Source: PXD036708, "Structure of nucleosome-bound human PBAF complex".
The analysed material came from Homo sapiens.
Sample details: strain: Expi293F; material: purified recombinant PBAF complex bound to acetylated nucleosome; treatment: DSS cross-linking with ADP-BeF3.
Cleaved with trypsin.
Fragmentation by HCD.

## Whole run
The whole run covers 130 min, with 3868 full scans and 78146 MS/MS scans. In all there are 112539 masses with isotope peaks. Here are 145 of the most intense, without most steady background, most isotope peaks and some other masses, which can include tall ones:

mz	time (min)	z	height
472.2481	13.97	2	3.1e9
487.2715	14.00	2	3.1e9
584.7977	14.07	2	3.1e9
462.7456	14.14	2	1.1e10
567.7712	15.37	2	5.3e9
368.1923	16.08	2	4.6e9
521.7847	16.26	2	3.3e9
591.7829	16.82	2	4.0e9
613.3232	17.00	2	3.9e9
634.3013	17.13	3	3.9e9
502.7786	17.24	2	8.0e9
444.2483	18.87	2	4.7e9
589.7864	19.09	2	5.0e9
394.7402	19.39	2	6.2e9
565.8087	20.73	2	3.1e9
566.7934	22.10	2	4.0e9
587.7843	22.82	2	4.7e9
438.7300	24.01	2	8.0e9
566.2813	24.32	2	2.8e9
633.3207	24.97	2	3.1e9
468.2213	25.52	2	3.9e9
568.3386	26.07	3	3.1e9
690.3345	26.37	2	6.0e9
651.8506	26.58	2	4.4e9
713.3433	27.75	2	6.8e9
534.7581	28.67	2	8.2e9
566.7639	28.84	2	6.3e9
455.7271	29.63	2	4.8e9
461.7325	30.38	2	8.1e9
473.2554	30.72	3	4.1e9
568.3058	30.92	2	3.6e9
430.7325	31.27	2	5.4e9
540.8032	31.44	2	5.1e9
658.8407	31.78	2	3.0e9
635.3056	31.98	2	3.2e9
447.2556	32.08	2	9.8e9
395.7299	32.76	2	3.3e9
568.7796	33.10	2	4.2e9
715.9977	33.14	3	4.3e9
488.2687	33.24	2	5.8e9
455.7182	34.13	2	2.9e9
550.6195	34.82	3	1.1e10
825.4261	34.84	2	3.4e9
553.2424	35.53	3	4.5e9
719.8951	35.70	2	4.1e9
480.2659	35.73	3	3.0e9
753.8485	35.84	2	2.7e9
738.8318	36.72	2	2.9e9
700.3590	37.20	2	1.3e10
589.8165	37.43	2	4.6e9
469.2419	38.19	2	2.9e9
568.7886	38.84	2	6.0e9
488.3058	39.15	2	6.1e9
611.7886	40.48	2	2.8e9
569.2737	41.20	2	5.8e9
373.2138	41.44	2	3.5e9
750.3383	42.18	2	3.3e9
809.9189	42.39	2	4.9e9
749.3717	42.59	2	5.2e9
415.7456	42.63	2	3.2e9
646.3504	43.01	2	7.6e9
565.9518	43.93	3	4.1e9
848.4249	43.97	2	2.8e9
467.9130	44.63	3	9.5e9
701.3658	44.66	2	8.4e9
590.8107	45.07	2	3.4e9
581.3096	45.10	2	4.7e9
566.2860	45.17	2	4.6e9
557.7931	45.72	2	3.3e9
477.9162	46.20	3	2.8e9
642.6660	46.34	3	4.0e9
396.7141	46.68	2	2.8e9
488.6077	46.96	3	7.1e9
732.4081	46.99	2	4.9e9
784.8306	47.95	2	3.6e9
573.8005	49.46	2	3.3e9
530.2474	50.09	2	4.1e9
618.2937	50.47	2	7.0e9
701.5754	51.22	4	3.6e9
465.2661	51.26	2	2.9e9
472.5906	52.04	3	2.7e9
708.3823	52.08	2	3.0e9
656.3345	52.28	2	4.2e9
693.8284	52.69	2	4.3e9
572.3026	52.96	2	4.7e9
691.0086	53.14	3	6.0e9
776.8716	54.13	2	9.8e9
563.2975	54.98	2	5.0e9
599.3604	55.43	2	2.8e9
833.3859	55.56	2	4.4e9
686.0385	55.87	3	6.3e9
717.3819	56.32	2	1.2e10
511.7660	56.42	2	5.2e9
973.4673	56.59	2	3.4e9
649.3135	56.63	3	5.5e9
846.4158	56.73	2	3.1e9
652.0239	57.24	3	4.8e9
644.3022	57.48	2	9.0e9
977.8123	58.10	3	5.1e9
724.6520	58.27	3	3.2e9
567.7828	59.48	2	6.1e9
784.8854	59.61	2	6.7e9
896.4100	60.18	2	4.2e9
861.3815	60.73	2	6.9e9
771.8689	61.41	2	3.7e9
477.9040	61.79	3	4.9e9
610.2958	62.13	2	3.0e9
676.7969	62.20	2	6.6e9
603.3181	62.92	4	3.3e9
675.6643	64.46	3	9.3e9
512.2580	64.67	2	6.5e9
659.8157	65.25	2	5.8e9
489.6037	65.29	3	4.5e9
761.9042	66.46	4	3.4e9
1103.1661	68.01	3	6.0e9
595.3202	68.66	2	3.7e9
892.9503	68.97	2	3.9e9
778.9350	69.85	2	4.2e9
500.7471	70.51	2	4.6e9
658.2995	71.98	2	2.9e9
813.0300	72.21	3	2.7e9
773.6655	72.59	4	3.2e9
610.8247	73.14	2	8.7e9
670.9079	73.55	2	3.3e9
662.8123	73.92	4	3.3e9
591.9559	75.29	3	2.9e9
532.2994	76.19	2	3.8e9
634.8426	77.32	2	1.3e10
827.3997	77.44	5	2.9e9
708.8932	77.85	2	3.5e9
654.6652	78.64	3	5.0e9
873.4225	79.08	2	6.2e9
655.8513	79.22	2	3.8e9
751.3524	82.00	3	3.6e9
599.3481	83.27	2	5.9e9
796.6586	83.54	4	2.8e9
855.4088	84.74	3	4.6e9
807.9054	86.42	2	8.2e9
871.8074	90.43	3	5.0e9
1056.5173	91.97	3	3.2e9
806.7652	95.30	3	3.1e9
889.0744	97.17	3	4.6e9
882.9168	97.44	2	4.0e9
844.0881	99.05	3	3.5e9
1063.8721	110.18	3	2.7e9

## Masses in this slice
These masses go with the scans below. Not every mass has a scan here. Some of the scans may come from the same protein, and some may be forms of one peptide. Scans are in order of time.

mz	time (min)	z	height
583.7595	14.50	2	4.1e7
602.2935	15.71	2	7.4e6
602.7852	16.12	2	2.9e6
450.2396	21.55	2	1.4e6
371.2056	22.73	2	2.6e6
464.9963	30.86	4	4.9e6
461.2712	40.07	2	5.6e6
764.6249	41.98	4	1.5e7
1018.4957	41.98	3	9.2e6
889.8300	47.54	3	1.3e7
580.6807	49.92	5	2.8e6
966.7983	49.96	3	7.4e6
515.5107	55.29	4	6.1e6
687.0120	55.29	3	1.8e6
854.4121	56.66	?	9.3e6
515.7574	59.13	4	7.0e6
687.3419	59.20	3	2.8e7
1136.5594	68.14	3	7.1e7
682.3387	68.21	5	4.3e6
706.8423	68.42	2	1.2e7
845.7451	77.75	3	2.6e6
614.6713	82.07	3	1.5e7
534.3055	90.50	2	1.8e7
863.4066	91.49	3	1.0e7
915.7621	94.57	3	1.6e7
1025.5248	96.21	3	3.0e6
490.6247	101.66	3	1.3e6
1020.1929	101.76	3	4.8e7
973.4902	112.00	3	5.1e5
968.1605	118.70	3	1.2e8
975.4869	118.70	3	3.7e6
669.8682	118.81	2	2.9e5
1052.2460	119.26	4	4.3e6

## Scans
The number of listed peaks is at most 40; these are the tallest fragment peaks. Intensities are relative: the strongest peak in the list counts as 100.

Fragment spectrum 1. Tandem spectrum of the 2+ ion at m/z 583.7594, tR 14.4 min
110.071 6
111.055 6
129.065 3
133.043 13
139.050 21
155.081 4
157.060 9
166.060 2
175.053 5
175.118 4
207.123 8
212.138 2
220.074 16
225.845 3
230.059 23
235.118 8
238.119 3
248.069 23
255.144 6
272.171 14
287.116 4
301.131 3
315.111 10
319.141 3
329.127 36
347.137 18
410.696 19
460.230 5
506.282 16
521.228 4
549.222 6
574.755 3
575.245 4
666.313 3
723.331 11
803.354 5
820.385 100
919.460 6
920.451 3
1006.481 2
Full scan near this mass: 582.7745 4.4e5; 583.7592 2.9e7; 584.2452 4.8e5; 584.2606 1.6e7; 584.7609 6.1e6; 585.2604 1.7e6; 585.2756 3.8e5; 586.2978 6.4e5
Explained peaks: H immonium 110.071 | a1 133.043 | int PG 155.081 | y1 175.118 | int PH-CO 207.123 | a2 220.074 | b2-H2O 230.059 | int PH 235.118 | b2 248.069 | y2-NH3 255.144 | y2 272.171 | int PGC(cam) 315.111 | a3 319.141 | b3-H2O 329.127 | b3 347.137 | y7^2 410.696 | y8^2 460.230 | y4 506.282 | int PGC(cam)PH 549.222 | parent-H2O^2 574.755 | parent-NH3^2 575.245 | y5 666.313 | y6 723.331 | y7-NH3 803.354 | y7 820.385 | y8 919.460 | y9 1006.481
Rank 1: C(cam)SVPGC(cam)PHPR
How sure: 99%
Other candidates: none close
Protein: INO80 complex subunit B (INO80B, Q9C086)

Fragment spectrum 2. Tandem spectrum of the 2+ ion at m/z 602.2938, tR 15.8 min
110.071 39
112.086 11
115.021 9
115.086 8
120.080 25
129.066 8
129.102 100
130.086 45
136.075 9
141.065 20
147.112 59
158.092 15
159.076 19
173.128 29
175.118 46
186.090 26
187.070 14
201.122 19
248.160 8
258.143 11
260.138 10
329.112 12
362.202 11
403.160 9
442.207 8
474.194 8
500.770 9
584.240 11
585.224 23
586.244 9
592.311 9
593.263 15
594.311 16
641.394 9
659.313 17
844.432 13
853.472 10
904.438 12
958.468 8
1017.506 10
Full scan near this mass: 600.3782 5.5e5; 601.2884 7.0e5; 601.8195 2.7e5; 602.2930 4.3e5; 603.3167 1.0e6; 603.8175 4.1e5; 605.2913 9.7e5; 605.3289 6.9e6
Explained peaks: y1-H2O 129.102 | y1-NH3 130.086 | y1 147.112 | a2 159.076 | b2 187.070 | y8 904.438 | y9 1017.506
Rank 1: GELDDNGDLKK
How sure: 90%
Other candidates: none close
Protein: INO80 complex subunit B (INO80B, Q9C086)

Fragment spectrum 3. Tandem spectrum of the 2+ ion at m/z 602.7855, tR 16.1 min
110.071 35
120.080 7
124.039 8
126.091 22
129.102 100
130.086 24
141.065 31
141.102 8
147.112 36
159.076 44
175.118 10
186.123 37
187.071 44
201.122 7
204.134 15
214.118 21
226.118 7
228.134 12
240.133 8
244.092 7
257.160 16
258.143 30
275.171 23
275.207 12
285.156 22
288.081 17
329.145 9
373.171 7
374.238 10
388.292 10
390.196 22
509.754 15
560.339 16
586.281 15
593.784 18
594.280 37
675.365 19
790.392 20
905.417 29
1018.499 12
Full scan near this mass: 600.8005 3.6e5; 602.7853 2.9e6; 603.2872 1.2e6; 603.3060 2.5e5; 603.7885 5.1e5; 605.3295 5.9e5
Relative to scan 2, the neutral mass is about 0.98 Da heavier. Shared peaks include scan 2's b2 and y1. Shifted by that mass: that scan's y8 to 905.417, y9 to 1018.499.
Explained peaks: y1-H2O 129.102 | y1-NH3 130.086 | y1 147.112 | a2 159.076 | b2 187.071 | y2 275.207 | int DN(deam)G 288.081 | y3 388.292 | y9^2 509.754 | y5 560.339 | parent-H2O^2 593.784 | y6 675.365 | y7 790.392 | y8 905.417 | y9 1018.499
Rank 1: GELDDN(deam)GDLKK
How sure: 99%
Other candidates: none close
Protein: INO80 complex subunit B (INO80B, Q9C086)

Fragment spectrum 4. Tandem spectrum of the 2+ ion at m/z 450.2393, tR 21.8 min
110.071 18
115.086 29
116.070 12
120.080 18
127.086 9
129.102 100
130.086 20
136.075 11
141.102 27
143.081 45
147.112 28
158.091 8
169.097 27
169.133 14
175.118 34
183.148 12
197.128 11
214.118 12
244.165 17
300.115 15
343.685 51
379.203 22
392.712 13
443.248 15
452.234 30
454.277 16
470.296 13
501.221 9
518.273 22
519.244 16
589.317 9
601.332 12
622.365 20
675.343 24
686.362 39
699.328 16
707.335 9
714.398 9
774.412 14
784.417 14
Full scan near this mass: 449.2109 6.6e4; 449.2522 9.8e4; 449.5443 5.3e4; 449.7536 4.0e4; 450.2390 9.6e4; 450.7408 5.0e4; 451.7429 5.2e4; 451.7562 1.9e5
Explained peaks: a2 115.086 | b2 143.081 | y1-NH3 158.091 | y1 175.118 | b3 214.118 | y6^2 343.685 | y7^2 379.203 | y4-CH4SO 454.277 | y4 518.273 | y6-CH4SO 622.365 | y6 686.362
Rank 1: AAAPAPM(ox)VR
How sure: 99%
Other candidates: none close
Protein: INO80 complex subunit B (INO80B, Q9C086)

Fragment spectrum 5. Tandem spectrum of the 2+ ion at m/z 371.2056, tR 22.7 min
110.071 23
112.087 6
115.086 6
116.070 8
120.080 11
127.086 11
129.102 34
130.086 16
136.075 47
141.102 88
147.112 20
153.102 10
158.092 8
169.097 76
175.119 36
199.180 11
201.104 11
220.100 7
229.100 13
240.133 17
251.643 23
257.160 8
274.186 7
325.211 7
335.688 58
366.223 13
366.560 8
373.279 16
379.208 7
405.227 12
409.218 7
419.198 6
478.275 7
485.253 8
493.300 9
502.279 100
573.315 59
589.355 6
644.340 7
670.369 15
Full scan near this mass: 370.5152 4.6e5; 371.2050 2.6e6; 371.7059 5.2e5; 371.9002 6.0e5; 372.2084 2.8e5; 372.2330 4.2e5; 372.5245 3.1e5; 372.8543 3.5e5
Explained peaks: R-NH3 immonium 112.087 | a2 141.102 | y1-NH3 158.092 | b2 169.097 | y1 175.119 | int PM-CO 201.104 | int PM 229.100 | b3 240.133 | y4^2 251.643 | y2-NH3 257.160 | y2 274.186 | y6^2 335.688 | y3 405.227 | y4-NH3 485.253 | y4 502.279 | y5 573.315 | y6 670.369
Rank 1: APAPMVR
How sure: 99%
Other candidates: none close
Protein: INO80 complex subunit B (INO80B, Q9C086)

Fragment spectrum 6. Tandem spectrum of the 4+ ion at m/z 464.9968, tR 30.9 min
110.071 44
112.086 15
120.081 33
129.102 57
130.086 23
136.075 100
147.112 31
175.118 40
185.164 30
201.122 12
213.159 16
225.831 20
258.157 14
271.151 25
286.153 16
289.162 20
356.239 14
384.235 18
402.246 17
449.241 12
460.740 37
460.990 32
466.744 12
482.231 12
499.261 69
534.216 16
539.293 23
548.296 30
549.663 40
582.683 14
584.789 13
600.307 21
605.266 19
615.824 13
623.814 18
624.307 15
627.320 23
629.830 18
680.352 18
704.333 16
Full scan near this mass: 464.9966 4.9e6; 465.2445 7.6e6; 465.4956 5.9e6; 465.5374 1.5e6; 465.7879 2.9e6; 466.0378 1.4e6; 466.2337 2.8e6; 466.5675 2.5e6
Explained peaks: R-NH3 immonium 112.086 | Y immonium 136.075 | y1 175.118 | int ER-CO 258.157 | b2 271.151 | int ER 286.153 | y2 289.162 | a3 356.239 | b3 384.235 | y3 402.246 | parent-NH3^4 460.740 | parent-NH3^4 isotope 460.990 | b4-NH3 482.231 | b4 499.261 | b9-H2O^2 539.293 | b9^2 548.296 | b10^2 629.830
Rank 1: RNLDIERPTYT(-h2o)NLNR
How sure: 35%
Other candidates: RNLDIERPT(-h2o)YTNLNR, probability 35%; RNLDIE(-h2o)RPTYTNLNR, probability 10%
Positional isomers that this scan does not fully resolve.
Protein: Tubulin alpha-1B chain (TUBA1B, P68363) (or a close relative), if the peptide is right

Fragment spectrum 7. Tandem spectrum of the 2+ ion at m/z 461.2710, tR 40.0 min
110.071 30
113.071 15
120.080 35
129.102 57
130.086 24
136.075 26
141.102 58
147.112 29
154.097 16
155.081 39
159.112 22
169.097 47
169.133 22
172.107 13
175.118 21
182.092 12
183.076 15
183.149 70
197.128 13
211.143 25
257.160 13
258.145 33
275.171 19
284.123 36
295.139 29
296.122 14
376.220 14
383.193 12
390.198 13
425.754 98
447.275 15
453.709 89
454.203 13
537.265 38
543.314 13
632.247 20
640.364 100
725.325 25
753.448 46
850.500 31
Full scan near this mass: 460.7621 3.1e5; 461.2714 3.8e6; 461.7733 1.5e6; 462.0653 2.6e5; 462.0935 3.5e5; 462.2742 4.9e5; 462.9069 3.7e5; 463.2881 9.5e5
Explained peaks: y1-H2O 129.102 | y1-NH3 130.086 | y1 147.112 | a2 183.149 | b2 211.143 | b4 383.193
Rank 1: LPGDVPPVK
How sure: 75%
Other candidates: none close
Protein: Isoform 3 of Ligand-dependent corepressor (LCOR, Q96JN0-3), if the peptide is right

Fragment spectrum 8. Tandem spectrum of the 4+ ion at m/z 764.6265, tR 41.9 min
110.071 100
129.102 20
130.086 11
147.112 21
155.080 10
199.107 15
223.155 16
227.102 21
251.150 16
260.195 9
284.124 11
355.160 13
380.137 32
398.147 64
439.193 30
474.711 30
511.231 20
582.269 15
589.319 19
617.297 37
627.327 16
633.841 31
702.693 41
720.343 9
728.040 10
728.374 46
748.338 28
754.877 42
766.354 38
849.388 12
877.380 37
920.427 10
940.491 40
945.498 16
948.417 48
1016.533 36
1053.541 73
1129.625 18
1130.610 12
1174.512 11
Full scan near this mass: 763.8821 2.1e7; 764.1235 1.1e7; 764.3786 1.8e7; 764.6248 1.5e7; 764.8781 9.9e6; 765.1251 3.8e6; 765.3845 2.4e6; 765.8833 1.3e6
Explained peaks: H immonium 110.071 | y1-H2O 129.102 | y1-NH3 130.086 | y1 147.112 | int PG 155.080 | int PE-CO 199.107 | int PE 227.102 | int EPG 284.124 | int PGEA 355.160 | b9^2 439.193 | b10^2 474.711 | b7 617.297 | y19^3 627.327 | y13-NH3^2 633.841 | y21^3 702.693 | a8 720.343 | b8 748.338 | a9 849.388 | b9 877.380 | a10 920.427 | y19^2 940.491 | b10 948.417 | y21^2 1053.541 | b12 1174.512
Rank 1: RGSTSGAMEAPEPGEALELSLAGAHGHGVHK isolated at M+2
How sure: 60%
Other candidates: none close
Protein: INO80 complex subunit B (INO80B, Q9C086), if the peptide is right

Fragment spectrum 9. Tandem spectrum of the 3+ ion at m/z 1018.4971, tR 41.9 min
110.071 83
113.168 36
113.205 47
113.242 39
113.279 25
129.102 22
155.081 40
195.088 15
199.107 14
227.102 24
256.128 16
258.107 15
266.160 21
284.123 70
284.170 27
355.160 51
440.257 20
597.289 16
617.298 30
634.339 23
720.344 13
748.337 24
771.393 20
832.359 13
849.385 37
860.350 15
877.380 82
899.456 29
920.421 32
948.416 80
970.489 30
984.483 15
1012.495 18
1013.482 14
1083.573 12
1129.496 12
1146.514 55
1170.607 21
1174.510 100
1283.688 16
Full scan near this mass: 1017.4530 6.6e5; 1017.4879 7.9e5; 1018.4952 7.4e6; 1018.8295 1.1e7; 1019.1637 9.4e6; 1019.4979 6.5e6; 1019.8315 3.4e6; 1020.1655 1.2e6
Explained peaks: H immonium 110.071 | y1-H2O 129.102 | int PG 155.081 | int HG 195.088 | int PE-CO 199.107 | int PE 227.102 | int GEA 258.107 | y2-H2O 266.160 | int EPG 284.123 | y2 284.170 | int PGEA 355.160 | y4 440.257 | int PGEALE 597.289 | b7 617.298 | y6 634.339 | a8 720.344 | b8 748.337 | y7 771.393 | a9 849.385 | b9-NH3 860.350 | b9 877.380 | y9 899.456 | a10 920.421 | b10 948.416 | y10 970.489 | parent-H2O^3 1012.495 | y11 1083.573 | a12 1146.514 | y12 1170.607 | b12 1174.510 | y13 1283.688
Rank 1: RGSTSGAMEAPEPGEALELSLAGAHGHGVHK
How sure: 90%
Other candidates: none close
Protein: INO80 complex subunit B (INO80B, Q9C086)

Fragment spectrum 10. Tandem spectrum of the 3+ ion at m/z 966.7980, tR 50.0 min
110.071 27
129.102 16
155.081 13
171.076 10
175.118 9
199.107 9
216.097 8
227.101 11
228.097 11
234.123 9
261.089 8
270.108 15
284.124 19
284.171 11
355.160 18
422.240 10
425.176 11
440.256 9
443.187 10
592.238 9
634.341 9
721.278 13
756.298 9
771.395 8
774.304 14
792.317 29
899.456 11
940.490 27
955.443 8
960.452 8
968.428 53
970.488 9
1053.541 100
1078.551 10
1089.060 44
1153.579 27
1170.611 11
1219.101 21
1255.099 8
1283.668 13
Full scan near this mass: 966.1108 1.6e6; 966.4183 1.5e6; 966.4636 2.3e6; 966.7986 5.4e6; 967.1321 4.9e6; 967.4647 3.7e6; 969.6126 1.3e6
Explained peaks: H immonium 110.071 | y1-H2O 129.102 | int PG 155.081 | int PE-CO 199.107 | int SGA 216.097 | int PE 227.101 | b3-H2O 228.097 | int ME 261.089 | int EPG 284.124 | y2 284.171 | int PGEA 355.160 | y4 440.256 | b6-H2O 443.187 | b7 592.238 | y6 634.341 | b8 721.278 | y7 771.395 | b9-H2O 774.304 | b9 792.317 | y9 899.456 | y19^2 940.490 | parent-H2O^3 960.452 | y10 970.488 | y21^2 1053.541 | y22^2 1089.060 | y23^2 1153.579 | y12 1170.611 | y24^2 1219.101
Rank 1: GSTSGAMEAPEPGEALELSLAGAHGHGVHK isolated at M+1
How sure: 90%
Other candidates: none close
Protein: INO80 complex subunit B (INO80B, Q9C086)

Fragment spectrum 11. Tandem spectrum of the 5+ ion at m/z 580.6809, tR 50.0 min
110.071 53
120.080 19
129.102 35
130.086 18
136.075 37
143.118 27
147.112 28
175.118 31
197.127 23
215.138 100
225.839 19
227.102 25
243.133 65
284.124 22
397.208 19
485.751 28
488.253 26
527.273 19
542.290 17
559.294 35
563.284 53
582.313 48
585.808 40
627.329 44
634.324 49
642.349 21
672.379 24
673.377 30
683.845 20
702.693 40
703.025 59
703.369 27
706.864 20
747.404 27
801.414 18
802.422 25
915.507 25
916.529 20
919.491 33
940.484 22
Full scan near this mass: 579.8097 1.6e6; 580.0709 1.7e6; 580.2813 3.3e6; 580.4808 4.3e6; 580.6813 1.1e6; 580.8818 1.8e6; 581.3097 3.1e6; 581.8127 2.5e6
Explained peaks: H immonium 110.071 | y1-H2O 129.102 | y1-NH3 130.086 | y1 147.112 | int EPG 284.124 | y10^2 485.751 | y11^2 542.290 | y12^2 585.808 | y19^3 627.329 | y13^2 642.349 | y21^3 702.693 | y21^3 isotope 703.025 | y14^2 706.864 | y19^2 940.484
Rank 1: GSTSGAMEAPEPGEALELSLAGAHGHGVHK isolated at M+2
How sure: 90%
Other candidates: none close
Protein: INO80 complex subunit B (INO80B, Q9C086)

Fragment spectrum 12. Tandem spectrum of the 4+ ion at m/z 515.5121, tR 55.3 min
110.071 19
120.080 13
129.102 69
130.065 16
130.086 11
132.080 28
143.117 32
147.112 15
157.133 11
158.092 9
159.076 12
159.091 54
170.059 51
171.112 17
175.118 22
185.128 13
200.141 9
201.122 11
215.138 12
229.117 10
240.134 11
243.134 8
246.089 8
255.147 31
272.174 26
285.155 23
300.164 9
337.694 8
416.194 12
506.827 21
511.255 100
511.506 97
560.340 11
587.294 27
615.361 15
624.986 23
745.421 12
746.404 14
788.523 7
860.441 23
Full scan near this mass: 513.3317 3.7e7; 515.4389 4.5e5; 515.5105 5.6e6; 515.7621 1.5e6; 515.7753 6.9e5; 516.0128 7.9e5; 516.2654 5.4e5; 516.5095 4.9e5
Explained peaks: y1-H2O 129.102 | y1-NH3 130.086 | y1 147.112 | W immonium 159.091 | a2 272.174 | y6^2 337.694 | parent-NH3^4 511.255 | parent-NH3^4 isotope 511.506 | y5 560.340 | y16^3 587.294 | y17^3 624.986
Rank 1: WLDALEKGELDDNGDLKK
How sure: 90%
Other candidates: none close
Protein: INO80 complex subunit B (INO80B, Q9C086)

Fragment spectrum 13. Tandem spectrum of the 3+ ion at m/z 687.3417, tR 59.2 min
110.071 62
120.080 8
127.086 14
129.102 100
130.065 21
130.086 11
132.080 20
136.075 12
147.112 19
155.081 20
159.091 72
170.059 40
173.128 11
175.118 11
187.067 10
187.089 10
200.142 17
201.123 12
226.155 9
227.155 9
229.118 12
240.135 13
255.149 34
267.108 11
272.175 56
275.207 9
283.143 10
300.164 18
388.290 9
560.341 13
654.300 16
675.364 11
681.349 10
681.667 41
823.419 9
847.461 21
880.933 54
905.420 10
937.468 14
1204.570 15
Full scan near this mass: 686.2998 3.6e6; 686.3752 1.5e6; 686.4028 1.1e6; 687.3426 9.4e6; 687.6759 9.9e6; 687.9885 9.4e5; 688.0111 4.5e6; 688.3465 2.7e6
Compared with scan 3, this peptide measures about 855.45 Da heavier. Recurring here: that scan's y1, y2, y3, y5, y6 and y8. Shifted by that mass, divided by the ion's charge: scan 3's y9^2 to 937.468 (y17^2 here).
Explained peaks: y1-H2O 129.102 | y1-NH3 130.086 | y1 147.112 | W immonium 159.091 | int LD-CO 201.123 | int LD 229.118 | a2 272.175 | y2 275.207 | y3 388.290 | y5 560.341 | y6 675.364 | parent-H2O^3 681.349 | parent-NH3^3 681.667 | y15^2 823.419 | y16^2 880.933 | y8 905.420 | y17^2 937.468 | y11 1204.570
Rank 1: WLDALEKGELDDN(deam)GDLKK
How sure: 99%
Other candidates: none close
Protein: INO80 complex subunit B (INO80B, Q9C086)

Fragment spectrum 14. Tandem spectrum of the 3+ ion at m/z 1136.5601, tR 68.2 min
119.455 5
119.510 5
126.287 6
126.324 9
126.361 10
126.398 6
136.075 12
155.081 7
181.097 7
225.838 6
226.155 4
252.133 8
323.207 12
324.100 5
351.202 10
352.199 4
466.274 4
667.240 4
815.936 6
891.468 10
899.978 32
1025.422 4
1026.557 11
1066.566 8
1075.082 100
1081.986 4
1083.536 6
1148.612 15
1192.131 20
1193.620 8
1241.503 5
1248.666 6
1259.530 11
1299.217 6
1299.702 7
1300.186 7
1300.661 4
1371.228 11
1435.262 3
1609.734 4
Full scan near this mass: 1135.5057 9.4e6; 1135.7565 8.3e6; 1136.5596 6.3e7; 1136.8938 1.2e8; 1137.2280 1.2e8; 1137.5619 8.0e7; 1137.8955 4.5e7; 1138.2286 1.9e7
Explained peaks: Y immonium 136.075 | int PG 155.081 | int PPG 252.133 | b2 324.100 | int PPGV 351.202 | y3-NH3 352.199 | y4 466.274 | b6 667.240 | y16^2 815.936 | y9 891.468 | y18^2 899.978 | b10 1025.422 | y21^2 1026.557 | y22-NH3^2 1066.566 | y22^2 1075.082 | y23^2 1148.612 | y24^2 1192.131 | b12-H2O 1241.503 | y25^2 1248.666 | b12 1259.530 | y26^2 1299.217 | y28^2 1371.228 | y29^2 1435.262 | b16 1609.734
Rank 1: YC(cam)SGAQGSTLSFPPGVPAPTAVSQRPSPSGPPPR
How sure: 90%
Other candidates: none close
Protein: INO80 complex subunit B (INO80B, Q9C086)

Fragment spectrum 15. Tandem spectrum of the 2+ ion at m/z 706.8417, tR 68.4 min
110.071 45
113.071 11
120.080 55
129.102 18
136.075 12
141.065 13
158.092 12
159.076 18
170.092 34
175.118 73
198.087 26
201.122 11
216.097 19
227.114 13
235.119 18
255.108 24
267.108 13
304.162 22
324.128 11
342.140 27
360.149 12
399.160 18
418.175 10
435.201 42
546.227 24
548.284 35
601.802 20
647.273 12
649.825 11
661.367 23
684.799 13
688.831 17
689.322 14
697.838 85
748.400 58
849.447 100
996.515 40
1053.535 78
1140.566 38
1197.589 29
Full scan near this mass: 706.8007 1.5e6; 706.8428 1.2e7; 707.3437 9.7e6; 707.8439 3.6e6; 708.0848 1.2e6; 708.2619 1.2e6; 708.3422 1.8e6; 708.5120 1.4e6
Explained peaks: F immonium 120.080 | int GT-H2O 141.065 | y1-NH3 158.092 | int GT 159.076 | y1 175.118 | b3-H2O 198.087 | int SL 201.122 | b3 216.097 | b4-H2O 255.108 | y2 304.162 | b5-H2O 342.140 | b5 360.149 | b6-H2O 399.160 | y3-NH3 418.175 | y3 435.201 | b7-H2O 546.227 | y4 548.284 | b8-H2O 647.273 | y12^2 649.825 | y5 661.367 | parent-H2O^2 697.838 | y6 748.400 | y7 849.447 | y8 996.515 | y9 1053.535 | y10 1140.566 | y11 1197.589
Rank 1: GGTGSGFTSLLMER
How sure: 99%
Other candidates: none close
Protein: Tubulin alpha-1B chain (TUBA1B, P68363) (or a close relative)

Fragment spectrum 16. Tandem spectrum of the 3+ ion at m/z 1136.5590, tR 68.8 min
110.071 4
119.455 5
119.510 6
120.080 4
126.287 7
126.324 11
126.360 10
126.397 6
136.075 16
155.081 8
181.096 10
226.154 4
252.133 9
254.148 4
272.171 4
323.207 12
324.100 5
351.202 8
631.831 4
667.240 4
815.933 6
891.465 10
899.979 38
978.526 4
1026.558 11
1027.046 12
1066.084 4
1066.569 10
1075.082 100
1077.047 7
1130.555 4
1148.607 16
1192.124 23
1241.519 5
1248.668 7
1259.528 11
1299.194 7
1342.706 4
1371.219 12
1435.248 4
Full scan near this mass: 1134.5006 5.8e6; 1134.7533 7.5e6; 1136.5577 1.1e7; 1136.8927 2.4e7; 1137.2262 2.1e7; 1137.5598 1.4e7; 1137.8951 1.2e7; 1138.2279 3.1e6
Same precursor as scan 14. The peaks in common include that scan's y21^2, y22^2, y23^2, y24^2, y25^2, y26^2, y28^2 and y29^2.
Explained peaks: F immonium 120.080 | Y immonium 136.075 | int PG 155.081 | int PPG 252.133 | int PGV 254.148 | y2 272.171 | b2 324.100 | int PPGV 351.202 | y12^2 631.831 | y16^2 815.933 | y9 891.465 | y18^2 899.979 | y21^2 1026.558 | y22-NH3^2 1066.569 | y22^2 1075.082 | parent-H2O^3 1130.555 | y23^2 1148.607 | y24^2 1192.124 | b12-H2O 1241.519 | y25^2 1248.668 | b12 1259.528 | y26^2 1299.194 | y27^2 1342.706 | y28^2 1371.219 | y29^2 1435.248
Rank 1: YC(cam)SGAQGSTLSFPPGVPAPTAVSQRPSPSGPPPR
How sure: 90%
Other candidates: none close
Protein: INO80 complex subunit B (INO80B, Q9C086)

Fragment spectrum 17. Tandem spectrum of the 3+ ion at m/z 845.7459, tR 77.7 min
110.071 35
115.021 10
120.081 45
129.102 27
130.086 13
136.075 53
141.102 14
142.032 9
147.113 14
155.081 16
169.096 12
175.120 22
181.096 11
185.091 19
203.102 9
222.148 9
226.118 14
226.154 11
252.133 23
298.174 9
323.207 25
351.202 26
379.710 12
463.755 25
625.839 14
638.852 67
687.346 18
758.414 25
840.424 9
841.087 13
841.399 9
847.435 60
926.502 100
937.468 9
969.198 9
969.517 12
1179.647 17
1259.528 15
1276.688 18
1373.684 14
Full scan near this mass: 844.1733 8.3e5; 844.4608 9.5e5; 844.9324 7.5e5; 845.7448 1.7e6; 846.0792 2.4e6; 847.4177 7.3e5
Compared with scan 16, the neutral mass is about 872.44 Da lighter. Recurring here: scan 16's b12. Shifted by that mass, divided by the ion's charge: scan 16's y16^2 to 379.710 (y7^2 here), y18^2 to 463.755 (y9^2 here), y22^2 to 638.852 (y13^2 here).
Explained peaks: F immonium 120.081 | Y immonium 136.075 | int PA-CO 141.102 | int PG 155.081 | int PA 169.096 | y1 175.120 | int PPG 252.133 | int PPGV 351.202 | y7^2 379.710 | y9^2 463.755 | y13^2 638.852 | y7 758.414 | y9 926.502 | y12 1179.647 | b12 1259.528 | y13 1276.688
Rank 1: YC(cam)SGAQGSTLSFPPGVPAPTAVSQR
How sure: 60%
Other candidates: none close
Protein: INO80 complex subunit B (INO80B, Q9C086), if the peptide is right

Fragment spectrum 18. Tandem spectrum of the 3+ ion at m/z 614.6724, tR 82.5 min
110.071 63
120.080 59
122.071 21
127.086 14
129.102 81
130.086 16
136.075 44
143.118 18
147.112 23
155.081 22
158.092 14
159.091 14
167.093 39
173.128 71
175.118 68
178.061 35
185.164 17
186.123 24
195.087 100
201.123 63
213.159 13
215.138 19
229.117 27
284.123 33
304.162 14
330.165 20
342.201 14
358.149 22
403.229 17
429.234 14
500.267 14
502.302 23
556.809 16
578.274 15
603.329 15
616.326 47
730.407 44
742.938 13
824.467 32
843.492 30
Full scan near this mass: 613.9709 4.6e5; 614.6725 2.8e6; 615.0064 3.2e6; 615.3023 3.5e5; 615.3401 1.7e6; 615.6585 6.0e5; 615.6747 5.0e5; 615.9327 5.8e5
Explained peaks: H immonium 110.071 | Y immonium 136.075 | y1-NH3 158.092 | a2 167.093 | y1 175.118 | int LV-CO 185.164 | int GK 186.123 | b2 195.087 | int ID-CO 201.123 | int LV 213.159 | int TI 215.138 | int ID 229.117 | int IID 342.201 | b3 358.149 | y3 403.229 | b9^2 500.267 | y4 502.302 | b10^2 556.809 | y6 730.407 | y13^2 742.938 | y14^2 824.467 | y7 843.492
Rank 1: GHYTIGKEIIDLVLDR
How sure: 90%
Other candidates: none close
Protein: Tubulin alpha-1B chain (TUBA1B, P68363) (or a close relative)

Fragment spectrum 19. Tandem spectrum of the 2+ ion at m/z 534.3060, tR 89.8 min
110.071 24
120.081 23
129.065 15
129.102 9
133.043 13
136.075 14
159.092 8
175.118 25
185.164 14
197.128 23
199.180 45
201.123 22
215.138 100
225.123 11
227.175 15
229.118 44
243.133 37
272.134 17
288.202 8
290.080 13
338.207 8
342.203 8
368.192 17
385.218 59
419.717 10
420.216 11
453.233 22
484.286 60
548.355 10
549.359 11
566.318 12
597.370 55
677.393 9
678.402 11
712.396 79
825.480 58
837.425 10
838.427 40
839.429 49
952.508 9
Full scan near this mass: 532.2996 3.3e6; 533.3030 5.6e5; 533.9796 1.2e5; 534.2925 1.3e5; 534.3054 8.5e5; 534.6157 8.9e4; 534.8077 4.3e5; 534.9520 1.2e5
Explained peaks: y1 175.118 | int II-CO 199.180 | int ID-CO 201.123 | a2 215.138 | b2-H2O 225.123 | int II 227.175 | int ID 229.118 | b2 243.133 | y2 272.134 | b3-H2O 338.207 | int IID 342.203 | y3-NH3 368.192 | y3 385.218 | b4-H2O 453.233 | y4 484.286 | b5-H2O 566.318 | y5 597.370 | y6 712.396 | y7 825.480
Rank 1: EIIDLVLD(-h2o)R
How sure: 90%
Other candidates: none close
Protein: Tubulin alpha-1B chain (TUBA1B, P68363) (or a close relative)

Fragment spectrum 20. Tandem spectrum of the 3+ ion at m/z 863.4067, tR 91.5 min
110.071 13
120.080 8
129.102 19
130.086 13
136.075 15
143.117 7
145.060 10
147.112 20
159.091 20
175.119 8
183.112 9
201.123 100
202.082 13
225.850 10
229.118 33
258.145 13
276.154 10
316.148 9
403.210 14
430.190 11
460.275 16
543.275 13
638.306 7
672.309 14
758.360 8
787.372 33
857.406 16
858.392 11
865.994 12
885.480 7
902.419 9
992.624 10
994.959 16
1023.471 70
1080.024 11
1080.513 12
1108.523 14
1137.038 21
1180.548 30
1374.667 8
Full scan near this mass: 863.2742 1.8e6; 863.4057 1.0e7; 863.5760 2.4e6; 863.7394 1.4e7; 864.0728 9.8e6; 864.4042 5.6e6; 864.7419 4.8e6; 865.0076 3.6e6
Explained peaks: y1-H2O 129.102 | y1-NH3 130.086 | int SG 145.060 | y1 147.112 | W immonium 159.091 | a2 201.123 | int SGG 202.082 | b2 229.118 | y2-H2O 258.145 | y2 276.154 | b3 316.148 | b5 430.190 | y4 460.275 | b6 543.275 | y20^3 758.360 | y21^3 787.372 | parent-H2O^3 857.406 | y14^2 902.419 | y16^2 994.959 | y17^2 1023.471 | y19^2 1108.523 | y20^2 1137.038 | y21^2 1180.548
Rank 1: DLSGGLGGQEEEEEQRWLDALEK
How sure: 90%
Other candidates: none close
Protein: INO80 complex subunit B (INO80B, Q9C086)

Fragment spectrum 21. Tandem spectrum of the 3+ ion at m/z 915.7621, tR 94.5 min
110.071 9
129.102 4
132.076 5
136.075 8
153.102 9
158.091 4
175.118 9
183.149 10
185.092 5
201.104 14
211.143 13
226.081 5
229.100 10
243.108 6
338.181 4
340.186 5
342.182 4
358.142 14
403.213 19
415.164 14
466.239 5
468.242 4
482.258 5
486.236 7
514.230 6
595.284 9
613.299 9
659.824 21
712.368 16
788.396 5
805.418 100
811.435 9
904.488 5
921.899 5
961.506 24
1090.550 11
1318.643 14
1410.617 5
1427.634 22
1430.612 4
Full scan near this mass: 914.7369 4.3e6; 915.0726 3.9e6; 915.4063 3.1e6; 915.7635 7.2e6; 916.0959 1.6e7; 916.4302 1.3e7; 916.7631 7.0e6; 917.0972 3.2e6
Explained peaks: Y immonium 136.075 | y1-NH3 158.091 | y1 175.118 | int PL-CO 183.149 | b2 185.092 | int PM-CO 201.104 | int PL 211.143 | int PM 229.100 | y2 338.181 | int PLE 340.186 | int PLM 342.182 | int EPM 358.142 | y6^2 403.213 | int PMEG 415.164 | y3 466.239 | int PLEQ 468.242 | b5 482.258 | int PMEGV 514.230 | y4 595.284 | b6 613.299 | y11^2 659.824 | b7 712.368 | y6-NH3 788.396 | y6 805.418 | b8 811.435 | y7 904.488 | y8 961.506 | y9 1090.550 | y11 1318.643 | b13-NH3 1410.617 | b13 1427.634
Rank 1: SPSPLMVVDNEEEPMEGVPLEQYR
How sure: 99%
Other candidates: none close
Protein: INO80 complex subunit B (INO80B, Q9C086)

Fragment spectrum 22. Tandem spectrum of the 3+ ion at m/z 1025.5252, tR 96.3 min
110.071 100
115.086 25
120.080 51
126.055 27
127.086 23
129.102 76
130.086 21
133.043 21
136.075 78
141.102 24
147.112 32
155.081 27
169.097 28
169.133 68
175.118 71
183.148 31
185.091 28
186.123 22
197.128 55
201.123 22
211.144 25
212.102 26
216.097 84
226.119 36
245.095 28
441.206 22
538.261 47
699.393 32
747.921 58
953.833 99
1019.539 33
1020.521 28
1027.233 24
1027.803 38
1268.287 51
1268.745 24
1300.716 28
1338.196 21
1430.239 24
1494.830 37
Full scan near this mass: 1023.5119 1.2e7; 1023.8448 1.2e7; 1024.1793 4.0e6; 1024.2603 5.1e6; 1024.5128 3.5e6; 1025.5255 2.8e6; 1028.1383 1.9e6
Explained peaks: C(cam) immonium 133.043 | y1 175.118 | b2 216.097 | y12^2 699.393 | y13^2 747.921 | y26^3 953.833 | y11 1300.716 | y24^2 1338.196 | y26^2 1430.239 | y13 1494.830
Rank 1: SQPSPM(ox)LPLPVAEGC(cam)PPPALTEEMLLKR
How sure: 90%
Other candidates: none close
Protein: INO80 complex subunit B (INO80B, Q9C086)

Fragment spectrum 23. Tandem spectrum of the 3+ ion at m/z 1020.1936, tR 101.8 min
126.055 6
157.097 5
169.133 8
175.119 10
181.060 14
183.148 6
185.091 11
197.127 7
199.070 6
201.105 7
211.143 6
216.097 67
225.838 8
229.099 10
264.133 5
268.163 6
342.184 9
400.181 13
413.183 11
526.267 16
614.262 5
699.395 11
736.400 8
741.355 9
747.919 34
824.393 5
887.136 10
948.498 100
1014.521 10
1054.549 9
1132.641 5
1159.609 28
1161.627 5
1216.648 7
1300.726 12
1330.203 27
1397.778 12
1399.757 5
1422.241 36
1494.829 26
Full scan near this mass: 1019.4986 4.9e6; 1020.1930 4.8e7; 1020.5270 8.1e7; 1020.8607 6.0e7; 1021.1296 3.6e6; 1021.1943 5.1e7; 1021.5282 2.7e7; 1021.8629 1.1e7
Compared with scan 22, this peptide measures about 15.99 Da lighter. The peaks in common include scan 22's b2, y1, y11, y12^2, y13 and y13^2. Shifted by that mass, divided by the ion's charge: scan 22's y24^2 to 1330.203, y26^2 to 1422.241, y26^3 to 948.498.
Explained peaks: int PS-CO 157.097 | int PV-CO 169.133 | y1 175.119 | int LP-CO 183.148 | int PS 185.091 | int PV 197.127 | b2-NH3 199.070 | int PM-CO 201.105 | int LP 211.143 | b2 216.097 | int PM 229.099 | int PVA 268.163 | int PML 342.184 | b4 400.181 | int PSPM 413.183 | int PSPML 526.267 | int PVAEGC(cam) 614.262 | y12^2 699.395 | b7 741.355 | y13^2 747.919 | y26^3 948.498 | parent-NH3^3 1014.521 | y19^2 1054.549 | y9 1132.641 | y21^2 1159.609 | y11 1300.726 | y24^2 1330.203 | y12 1397.778 | y26^2 1422.241 | y13 1494.829
Rank 1: SQPSPMLPLPVAEGC(cam)PPPALTEEMLLKR
How sure: 90%
Other candidates: none close
Protein: INO80 complex subunit B (INO80B, Q9C086)

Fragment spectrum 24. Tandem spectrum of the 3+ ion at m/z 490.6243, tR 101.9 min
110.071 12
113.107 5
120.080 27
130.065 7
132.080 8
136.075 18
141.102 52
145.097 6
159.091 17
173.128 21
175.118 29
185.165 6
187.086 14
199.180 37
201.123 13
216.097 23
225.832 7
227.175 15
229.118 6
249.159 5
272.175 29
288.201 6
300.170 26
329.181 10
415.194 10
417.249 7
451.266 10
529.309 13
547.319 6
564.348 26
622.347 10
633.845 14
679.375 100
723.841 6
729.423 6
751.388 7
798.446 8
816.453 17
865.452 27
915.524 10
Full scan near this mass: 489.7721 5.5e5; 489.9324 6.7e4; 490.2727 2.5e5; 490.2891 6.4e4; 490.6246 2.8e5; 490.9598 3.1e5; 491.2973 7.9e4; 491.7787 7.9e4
Explained peaks: y1 175.118 | a2 199.180 | b2 227.175 | y2 288.201 | int ISQ 329.181 | y5 529.309 | y12^2 622.347 | y7 729.423 | y8-H2O 798.446 | y8 816.453 | y9 915.524
Rank 1: LISQIVSSIT(-h2o)ASLR
How sure: 35%
Other candidates: LISQIVSSITAS(-h2o)LR, probability 25%; LISQIVSS(-h2o)ITASLR, probability 25%
Positional isomers that this scan does not fully resolve.
Protein: Tubulin alpha-1B chain (TUBA1B, P68363) (or a close relative)

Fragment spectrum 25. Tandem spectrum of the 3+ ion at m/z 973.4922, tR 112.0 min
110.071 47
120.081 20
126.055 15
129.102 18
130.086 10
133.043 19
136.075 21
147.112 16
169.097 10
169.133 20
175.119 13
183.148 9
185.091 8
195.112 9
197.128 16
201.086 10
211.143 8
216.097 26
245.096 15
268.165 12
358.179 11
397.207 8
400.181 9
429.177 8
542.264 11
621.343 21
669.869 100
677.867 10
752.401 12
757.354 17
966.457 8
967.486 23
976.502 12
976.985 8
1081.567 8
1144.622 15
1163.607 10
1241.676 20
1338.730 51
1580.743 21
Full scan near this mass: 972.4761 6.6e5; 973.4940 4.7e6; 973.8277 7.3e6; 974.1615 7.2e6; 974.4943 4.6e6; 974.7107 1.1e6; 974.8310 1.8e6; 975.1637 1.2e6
Relative to scan 22, this peptide measures about 156.10 Da lighter. Shared peaks include scan 22's b2. Shifted by that mass, divided by the ion's charge: scan 22's y11 to 1144.622 (y10 here), y12^2 to 621.343 (y11^2 here), y13 to 1338.730 (y12 here), y13^2 to 669.869 (y12^2 here).
Explained peaks: y1-H2O 129.102 | y1-NH3 130.086 | C(cam) immonium 133.043 | y1 147.112 | int PA 169.097 | int PV-CO 169.133 | int LP-CO 183.148 | int PS 185.091 | int PP 195.112 | int PV 197.128 | int AE 201.086 | int LP 211.143 | b2 216.097 | int PM(ox) 245.096 | int PVA 268.165 | int PM(ox)L 358.179 | int PVAE 397.207 | b4 400.181 | int PSPM(ox) 429.177 | int PSPM(ox)L 542.264 | y11^2 621.343 | y12^2 669.869 | b7 757.354 | b9 967.486 | y18^2 976.502 | y20^2 1081.567 | y10 1144.622 | b11 1163.607 | y11 1241.676 | y12 1338.730 | b15 1580.743
Rank 1: SQPSPM(ox)LPLPVAEGC(cam)PPPALTEEMLLK
How sure: 90%
Other candidates: none close
Protein: INO80 complex subunit B (INO80B, Q9C086)

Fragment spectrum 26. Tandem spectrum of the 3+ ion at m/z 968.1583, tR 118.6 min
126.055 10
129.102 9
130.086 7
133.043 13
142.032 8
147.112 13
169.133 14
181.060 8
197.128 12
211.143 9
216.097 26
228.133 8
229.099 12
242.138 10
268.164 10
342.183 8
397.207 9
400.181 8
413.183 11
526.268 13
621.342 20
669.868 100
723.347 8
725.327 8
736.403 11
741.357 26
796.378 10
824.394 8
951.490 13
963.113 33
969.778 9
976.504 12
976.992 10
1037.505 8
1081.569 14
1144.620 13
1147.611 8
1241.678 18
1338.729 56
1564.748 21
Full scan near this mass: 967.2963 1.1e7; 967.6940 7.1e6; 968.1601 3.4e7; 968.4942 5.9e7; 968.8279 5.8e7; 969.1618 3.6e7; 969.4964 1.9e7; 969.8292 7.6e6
Relative to scan 25, the neutral mass is about 16.00 Da lighter. The peaks in common include scan 25's b4, y1, y10, y11, y11^2, y12, y12^2 and y20^2. Shifted by that mass: that scan's b7 to 741.357, b9 to 951.490, b11 to 1147.611, b15 to 1564.748.
Explained peaks: y1-H2O 129.102 | y1-NH3 130.086 | C(cam) immonium 133.043 | y1 147.112 | int PV-CO 169.133 | int PV 197.128 | int LP 211.143 | b2 216.097 | int PM 229.099 | int PVA 268.164 | int PML 342.183 | int PVAE 397.207 | b4 400.181 | int PSPM 413.183 | int PSPML 526.268 | y11^2 621.342 | y12^2 669.868 | b7-H2O 723.347 | b7 741.357 | b9 951.490 | y20^2 1081.569 | y10 1144.620 | b11 1147.611 | y11 1241.678 | y12 1338.729 | b15 1564.748
Rank 1: SQPSPMLPLPVAEGC(cam)PPPALTEEMLLK
How sure: 90%
Other candidates: none close
Protein: INO80 complex subunit B (INO80B, Q9C086)

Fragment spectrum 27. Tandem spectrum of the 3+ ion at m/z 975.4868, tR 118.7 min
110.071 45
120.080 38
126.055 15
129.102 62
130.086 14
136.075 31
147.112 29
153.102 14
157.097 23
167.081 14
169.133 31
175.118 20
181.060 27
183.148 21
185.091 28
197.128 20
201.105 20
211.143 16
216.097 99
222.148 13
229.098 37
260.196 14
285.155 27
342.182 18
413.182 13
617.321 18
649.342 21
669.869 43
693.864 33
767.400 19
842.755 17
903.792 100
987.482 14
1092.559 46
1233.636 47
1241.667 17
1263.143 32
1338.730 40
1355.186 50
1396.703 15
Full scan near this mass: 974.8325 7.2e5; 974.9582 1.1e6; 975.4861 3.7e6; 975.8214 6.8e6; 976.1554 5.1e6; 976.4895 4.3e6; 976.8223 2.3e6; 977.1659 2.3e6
Explained peaks: y1-H2O 129.102 | y1-NH3 130.086 | y1 147.112 | b2 216.097 | y2 260.196 | a3 285.155 | int PML 342.182 | int PSPM 413.182 | y12^2 669.869 | y25^3 903.792 | y18^2 987.482 | y20^2 1092.559 | y11 1241.667 | y23^2 1263.143 | y12 1338.730 | y25^2 1355.186
Rank 1: SQPSPMLPLPVAEGC(cam)PPPALTEEMLLK, carrying a sodium ion in place of a proton (+21.982 Da) at an undetermined site
How sure: 40%
Other candidates: none close
Protein: INO80 complex subunit B (INO80B, Q9C086), if the peptide is right

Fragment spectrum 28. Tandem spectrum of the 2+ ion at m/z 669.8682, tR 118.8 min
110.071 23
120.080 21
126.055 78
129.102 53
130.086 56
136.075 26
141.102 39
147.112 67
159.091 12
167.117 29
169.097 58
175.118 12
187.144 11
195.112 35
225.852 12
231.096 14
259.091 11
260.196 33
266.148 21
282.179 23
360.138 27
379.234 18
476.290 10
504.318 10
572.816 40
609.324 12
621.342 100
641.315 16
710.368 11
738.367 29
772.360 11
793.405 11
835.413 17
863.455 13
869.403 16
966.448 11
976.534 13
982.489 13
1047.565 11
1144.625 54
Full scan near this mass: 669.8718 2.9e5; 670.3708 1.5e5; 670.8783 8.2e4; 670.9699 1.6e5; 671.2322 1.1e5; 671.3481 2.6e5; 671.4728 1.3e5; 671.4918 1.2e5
Against scan 26, this peptide measures about 1563.73 Da lighter. Shared peaks include scan 26's y1, y10 and y11^2.
Explained peaks: y1-H2O 129.102 | y1-NH3 130.086 | int PA-CO 141.102 | y1 147.112 | a2 167.117 | int PA 169.097 | b2 195.112 | int TE 231.096 | int EE 259.091 | y2 260.196 | int PPA 266.148 | int PAL 282.179 | int TEE 360.138 | int PPAL 379.234 | b5 476.290 | y4 504.318 | y10^2 572.816 | int PPALTE 609.324 | y11^2 621.342 | int PALTEE 641.315 | b8 835.413 | y7 863.455 | b9 966.448 | y8 976.534 | y9 1047.565 | y10 1144.625
Rank 1: PPPALTEEMLLK
How sure: 99%
Other candidates: none close
Protein: INO80 complex subunit B (INO80B, Q9C086)

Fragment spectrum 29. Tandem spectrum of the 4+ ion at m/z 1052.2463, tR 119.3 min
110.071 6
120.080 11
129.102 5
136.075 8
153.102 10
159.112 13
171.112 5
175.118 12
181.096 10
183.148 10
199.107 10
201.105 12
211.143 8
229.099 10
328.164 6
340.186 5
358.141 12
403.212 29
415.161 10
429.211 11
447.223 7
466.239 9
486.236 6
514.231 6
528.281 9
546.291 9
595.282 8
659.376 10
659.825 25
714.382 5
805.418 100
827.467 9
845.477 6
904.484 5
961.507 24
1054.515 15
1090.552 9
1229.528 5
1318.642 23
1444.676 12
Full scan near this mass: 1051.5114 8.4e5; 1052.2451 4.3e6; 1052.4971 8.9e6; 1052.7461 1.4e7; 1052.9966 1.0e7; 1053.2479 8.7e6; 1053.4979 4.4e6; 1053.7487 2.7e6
Explained peaks: F immonium 120.080 | Y immonium 136.075 | a2 159.112 | int PT-CO 171.112 | y1 175.118 | int PT-H2O 181.096 | int IP-CO 183.148 | int PT 199.107 | int PM-CO 201.105 | int IP 211.143 | int PM 229.099 | int IPE 340.186 | int EPM 358.141 | y6^2 403.212 | int PMEG 415.161 | int PTFT 447.223 | y3 466.239 | int PMEGV 514.231 | int PTFTV 546.291 | y4 595.282 | int PTFTVI 659.376 | y11^2 659.825 | b7-H2O 714.382 | y6 805.418 | b8-H2O 827.467 | b8 845.477 | y7 904.484 | y8 961.507 | y9 1090.552 | y11 1318.642 | b26^2 1444.676
Rank 1: SVPTFTVIPEGPRSPS(ph)PLMVVDNEEEPMEGVPLEQYR
How sure: 40%
Other candidates: SVPTFTVIPEGPRS(ph)PSPLMVVDNEEEPMEGVPLEQYR, probability 35%
Positional isomers that this scan does not fully resolve.
Protein: INO80 complex subunit B (INO80B, Q9C086), if the peptide is right

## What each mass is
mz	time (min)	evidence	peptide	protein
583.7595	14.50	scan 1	C(cam)SVPGC(cam)PHPR	INO80B
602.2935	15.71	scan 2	GELDDNGDLKK	INO80B
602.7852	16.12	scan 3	GELDDN(deam)GDLKK	INO80B
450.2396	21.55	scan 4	AAAPAPM(ox)VR	INO80B
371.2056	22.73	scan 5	APAPMVR	INO80B
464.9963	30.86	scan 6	RNLDIERPTYT(-h2o)NLNR (only a guess)	TUBA1B (or a close relative), if the peptide is right
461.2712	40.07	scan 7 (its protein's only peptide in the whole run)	LPGDVPPVK (uncertain)	LCOR, if the peptide is right (rests on one peptide)
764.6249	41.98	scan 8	RGSTSGAMEAPEPGEALELSLAGAHGHGVHK isolated at M+2 (uncertain)	INO80B, if the peptide is right
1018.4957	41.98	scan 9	RGSTSGAMEAPEPGEALELSLAGAHGHGVHK	INO80B
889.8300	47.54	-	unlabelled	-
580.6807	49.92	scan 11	GSTSGAMEAPEPGEALELSLAGAHGHGVHK isolated at M+2	INO80B
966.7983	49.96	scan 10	GSTSGAMEAPEPGEALELSLAGAHGHGVHK isolated at M+1	INO80B
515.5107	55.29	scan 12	WLDALEKGELDDNGDLKK	INO80B
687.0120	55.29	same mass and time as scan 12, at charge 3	WLDALEKGELDDNGDLKK	INO80B
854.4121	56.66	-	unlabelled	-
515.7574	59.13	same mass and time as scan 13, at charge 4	WLDALEKGELDDN(deam)GDLKK	INO80B
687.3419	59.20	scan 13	WLDALEKGELDDN(deam)GDLKK	INO80B
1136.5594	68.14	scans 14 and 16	YC(cam)SGAQGSTLSFPPGVPAPTAVSQRPSPSGPPPR	INO80B
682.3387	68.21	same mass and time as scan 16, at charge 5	YC(cam)SGAQGSTLSFPPGVPAPTAVSQRPSPSGPPPR	INO80B
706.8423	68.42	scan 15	GGTGSGFTSLLMER	TUBA1B (or a close relative)
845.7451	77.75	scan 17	YC(cam)SGAQGSTLSFPPGVPAPTAVSQR (uncertain)	INO80B, if the peptide is right
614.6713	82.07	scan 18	GHYTIGKEIIDLVLDR	TUBA1B (or a close relative)
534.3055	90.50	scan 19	EIIDLVLD(-h2o)R	TUBA1B (or a close relative)
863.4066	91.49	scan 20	DLSGGLGGQEEEEEQRWLDALEK	INO80B
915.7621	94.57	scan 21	SPSPLMVVDNEEEPMEGVPLEQYR	INO80B
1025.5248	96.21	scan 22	SQPSPM(ox)LPLPVAEGC(cam)PPPALTEEMLLKR	INO80B
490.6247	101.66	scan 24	LISQIVSSIT(-h2o)ASLR (site uncertain)	TUBA1B (or a close relative)
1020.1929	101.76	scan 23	SQPSPMLPLPVAEGC(cam)PPPALTEEMLLKR	INO80B
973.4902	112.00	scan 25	SQPSPM(ox)LPLPVAEGC(cam)PPPALTEEMLLK	INO80B
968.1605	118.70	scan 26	SQPSPMLPLPVAEGC(cam)PPPALTEEMLLK	INO80B
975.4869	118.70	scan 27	SQPSPMLPLPVAEGC(cam)PPPALTEEMLLK + a sodium ion in place of a proton (+21.982 Da) (site open) (only a guess)	INO80B, if the peptide is right
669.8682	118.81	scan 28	PPPALTEEMLLK	INO80B
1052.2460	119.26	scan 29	SVPTFTVIPEGPRSPS(ph)PLMVVDNEEEPMEGVPLEQYR (only a guess)	INO80B, if the peptide is right

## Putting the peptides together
- Scans 1, 2, 3, 4, 5, 9, 10, 11, 12, 13, 14, 16, 20, 21, 22, 23, 25, 26 and 28: 13 peptides of INO80 complex subunit B (INO80B, Q9C086). These scans cover residues 7-37, 97-120, 136-169, 189-216 and 266-318 of its 356 residues. Scans 8, 17, 27 and 29 may belong here too.
- Scans 15, 18, 19 and 24: 4 peptides of Tubulin alpha-1B chain (TUBA1B, P68363). These scans cover residues 106-121, 143-156 and 230-243 of its 451 residues. Each could also come from a close relative. Scan 6 may belong here too.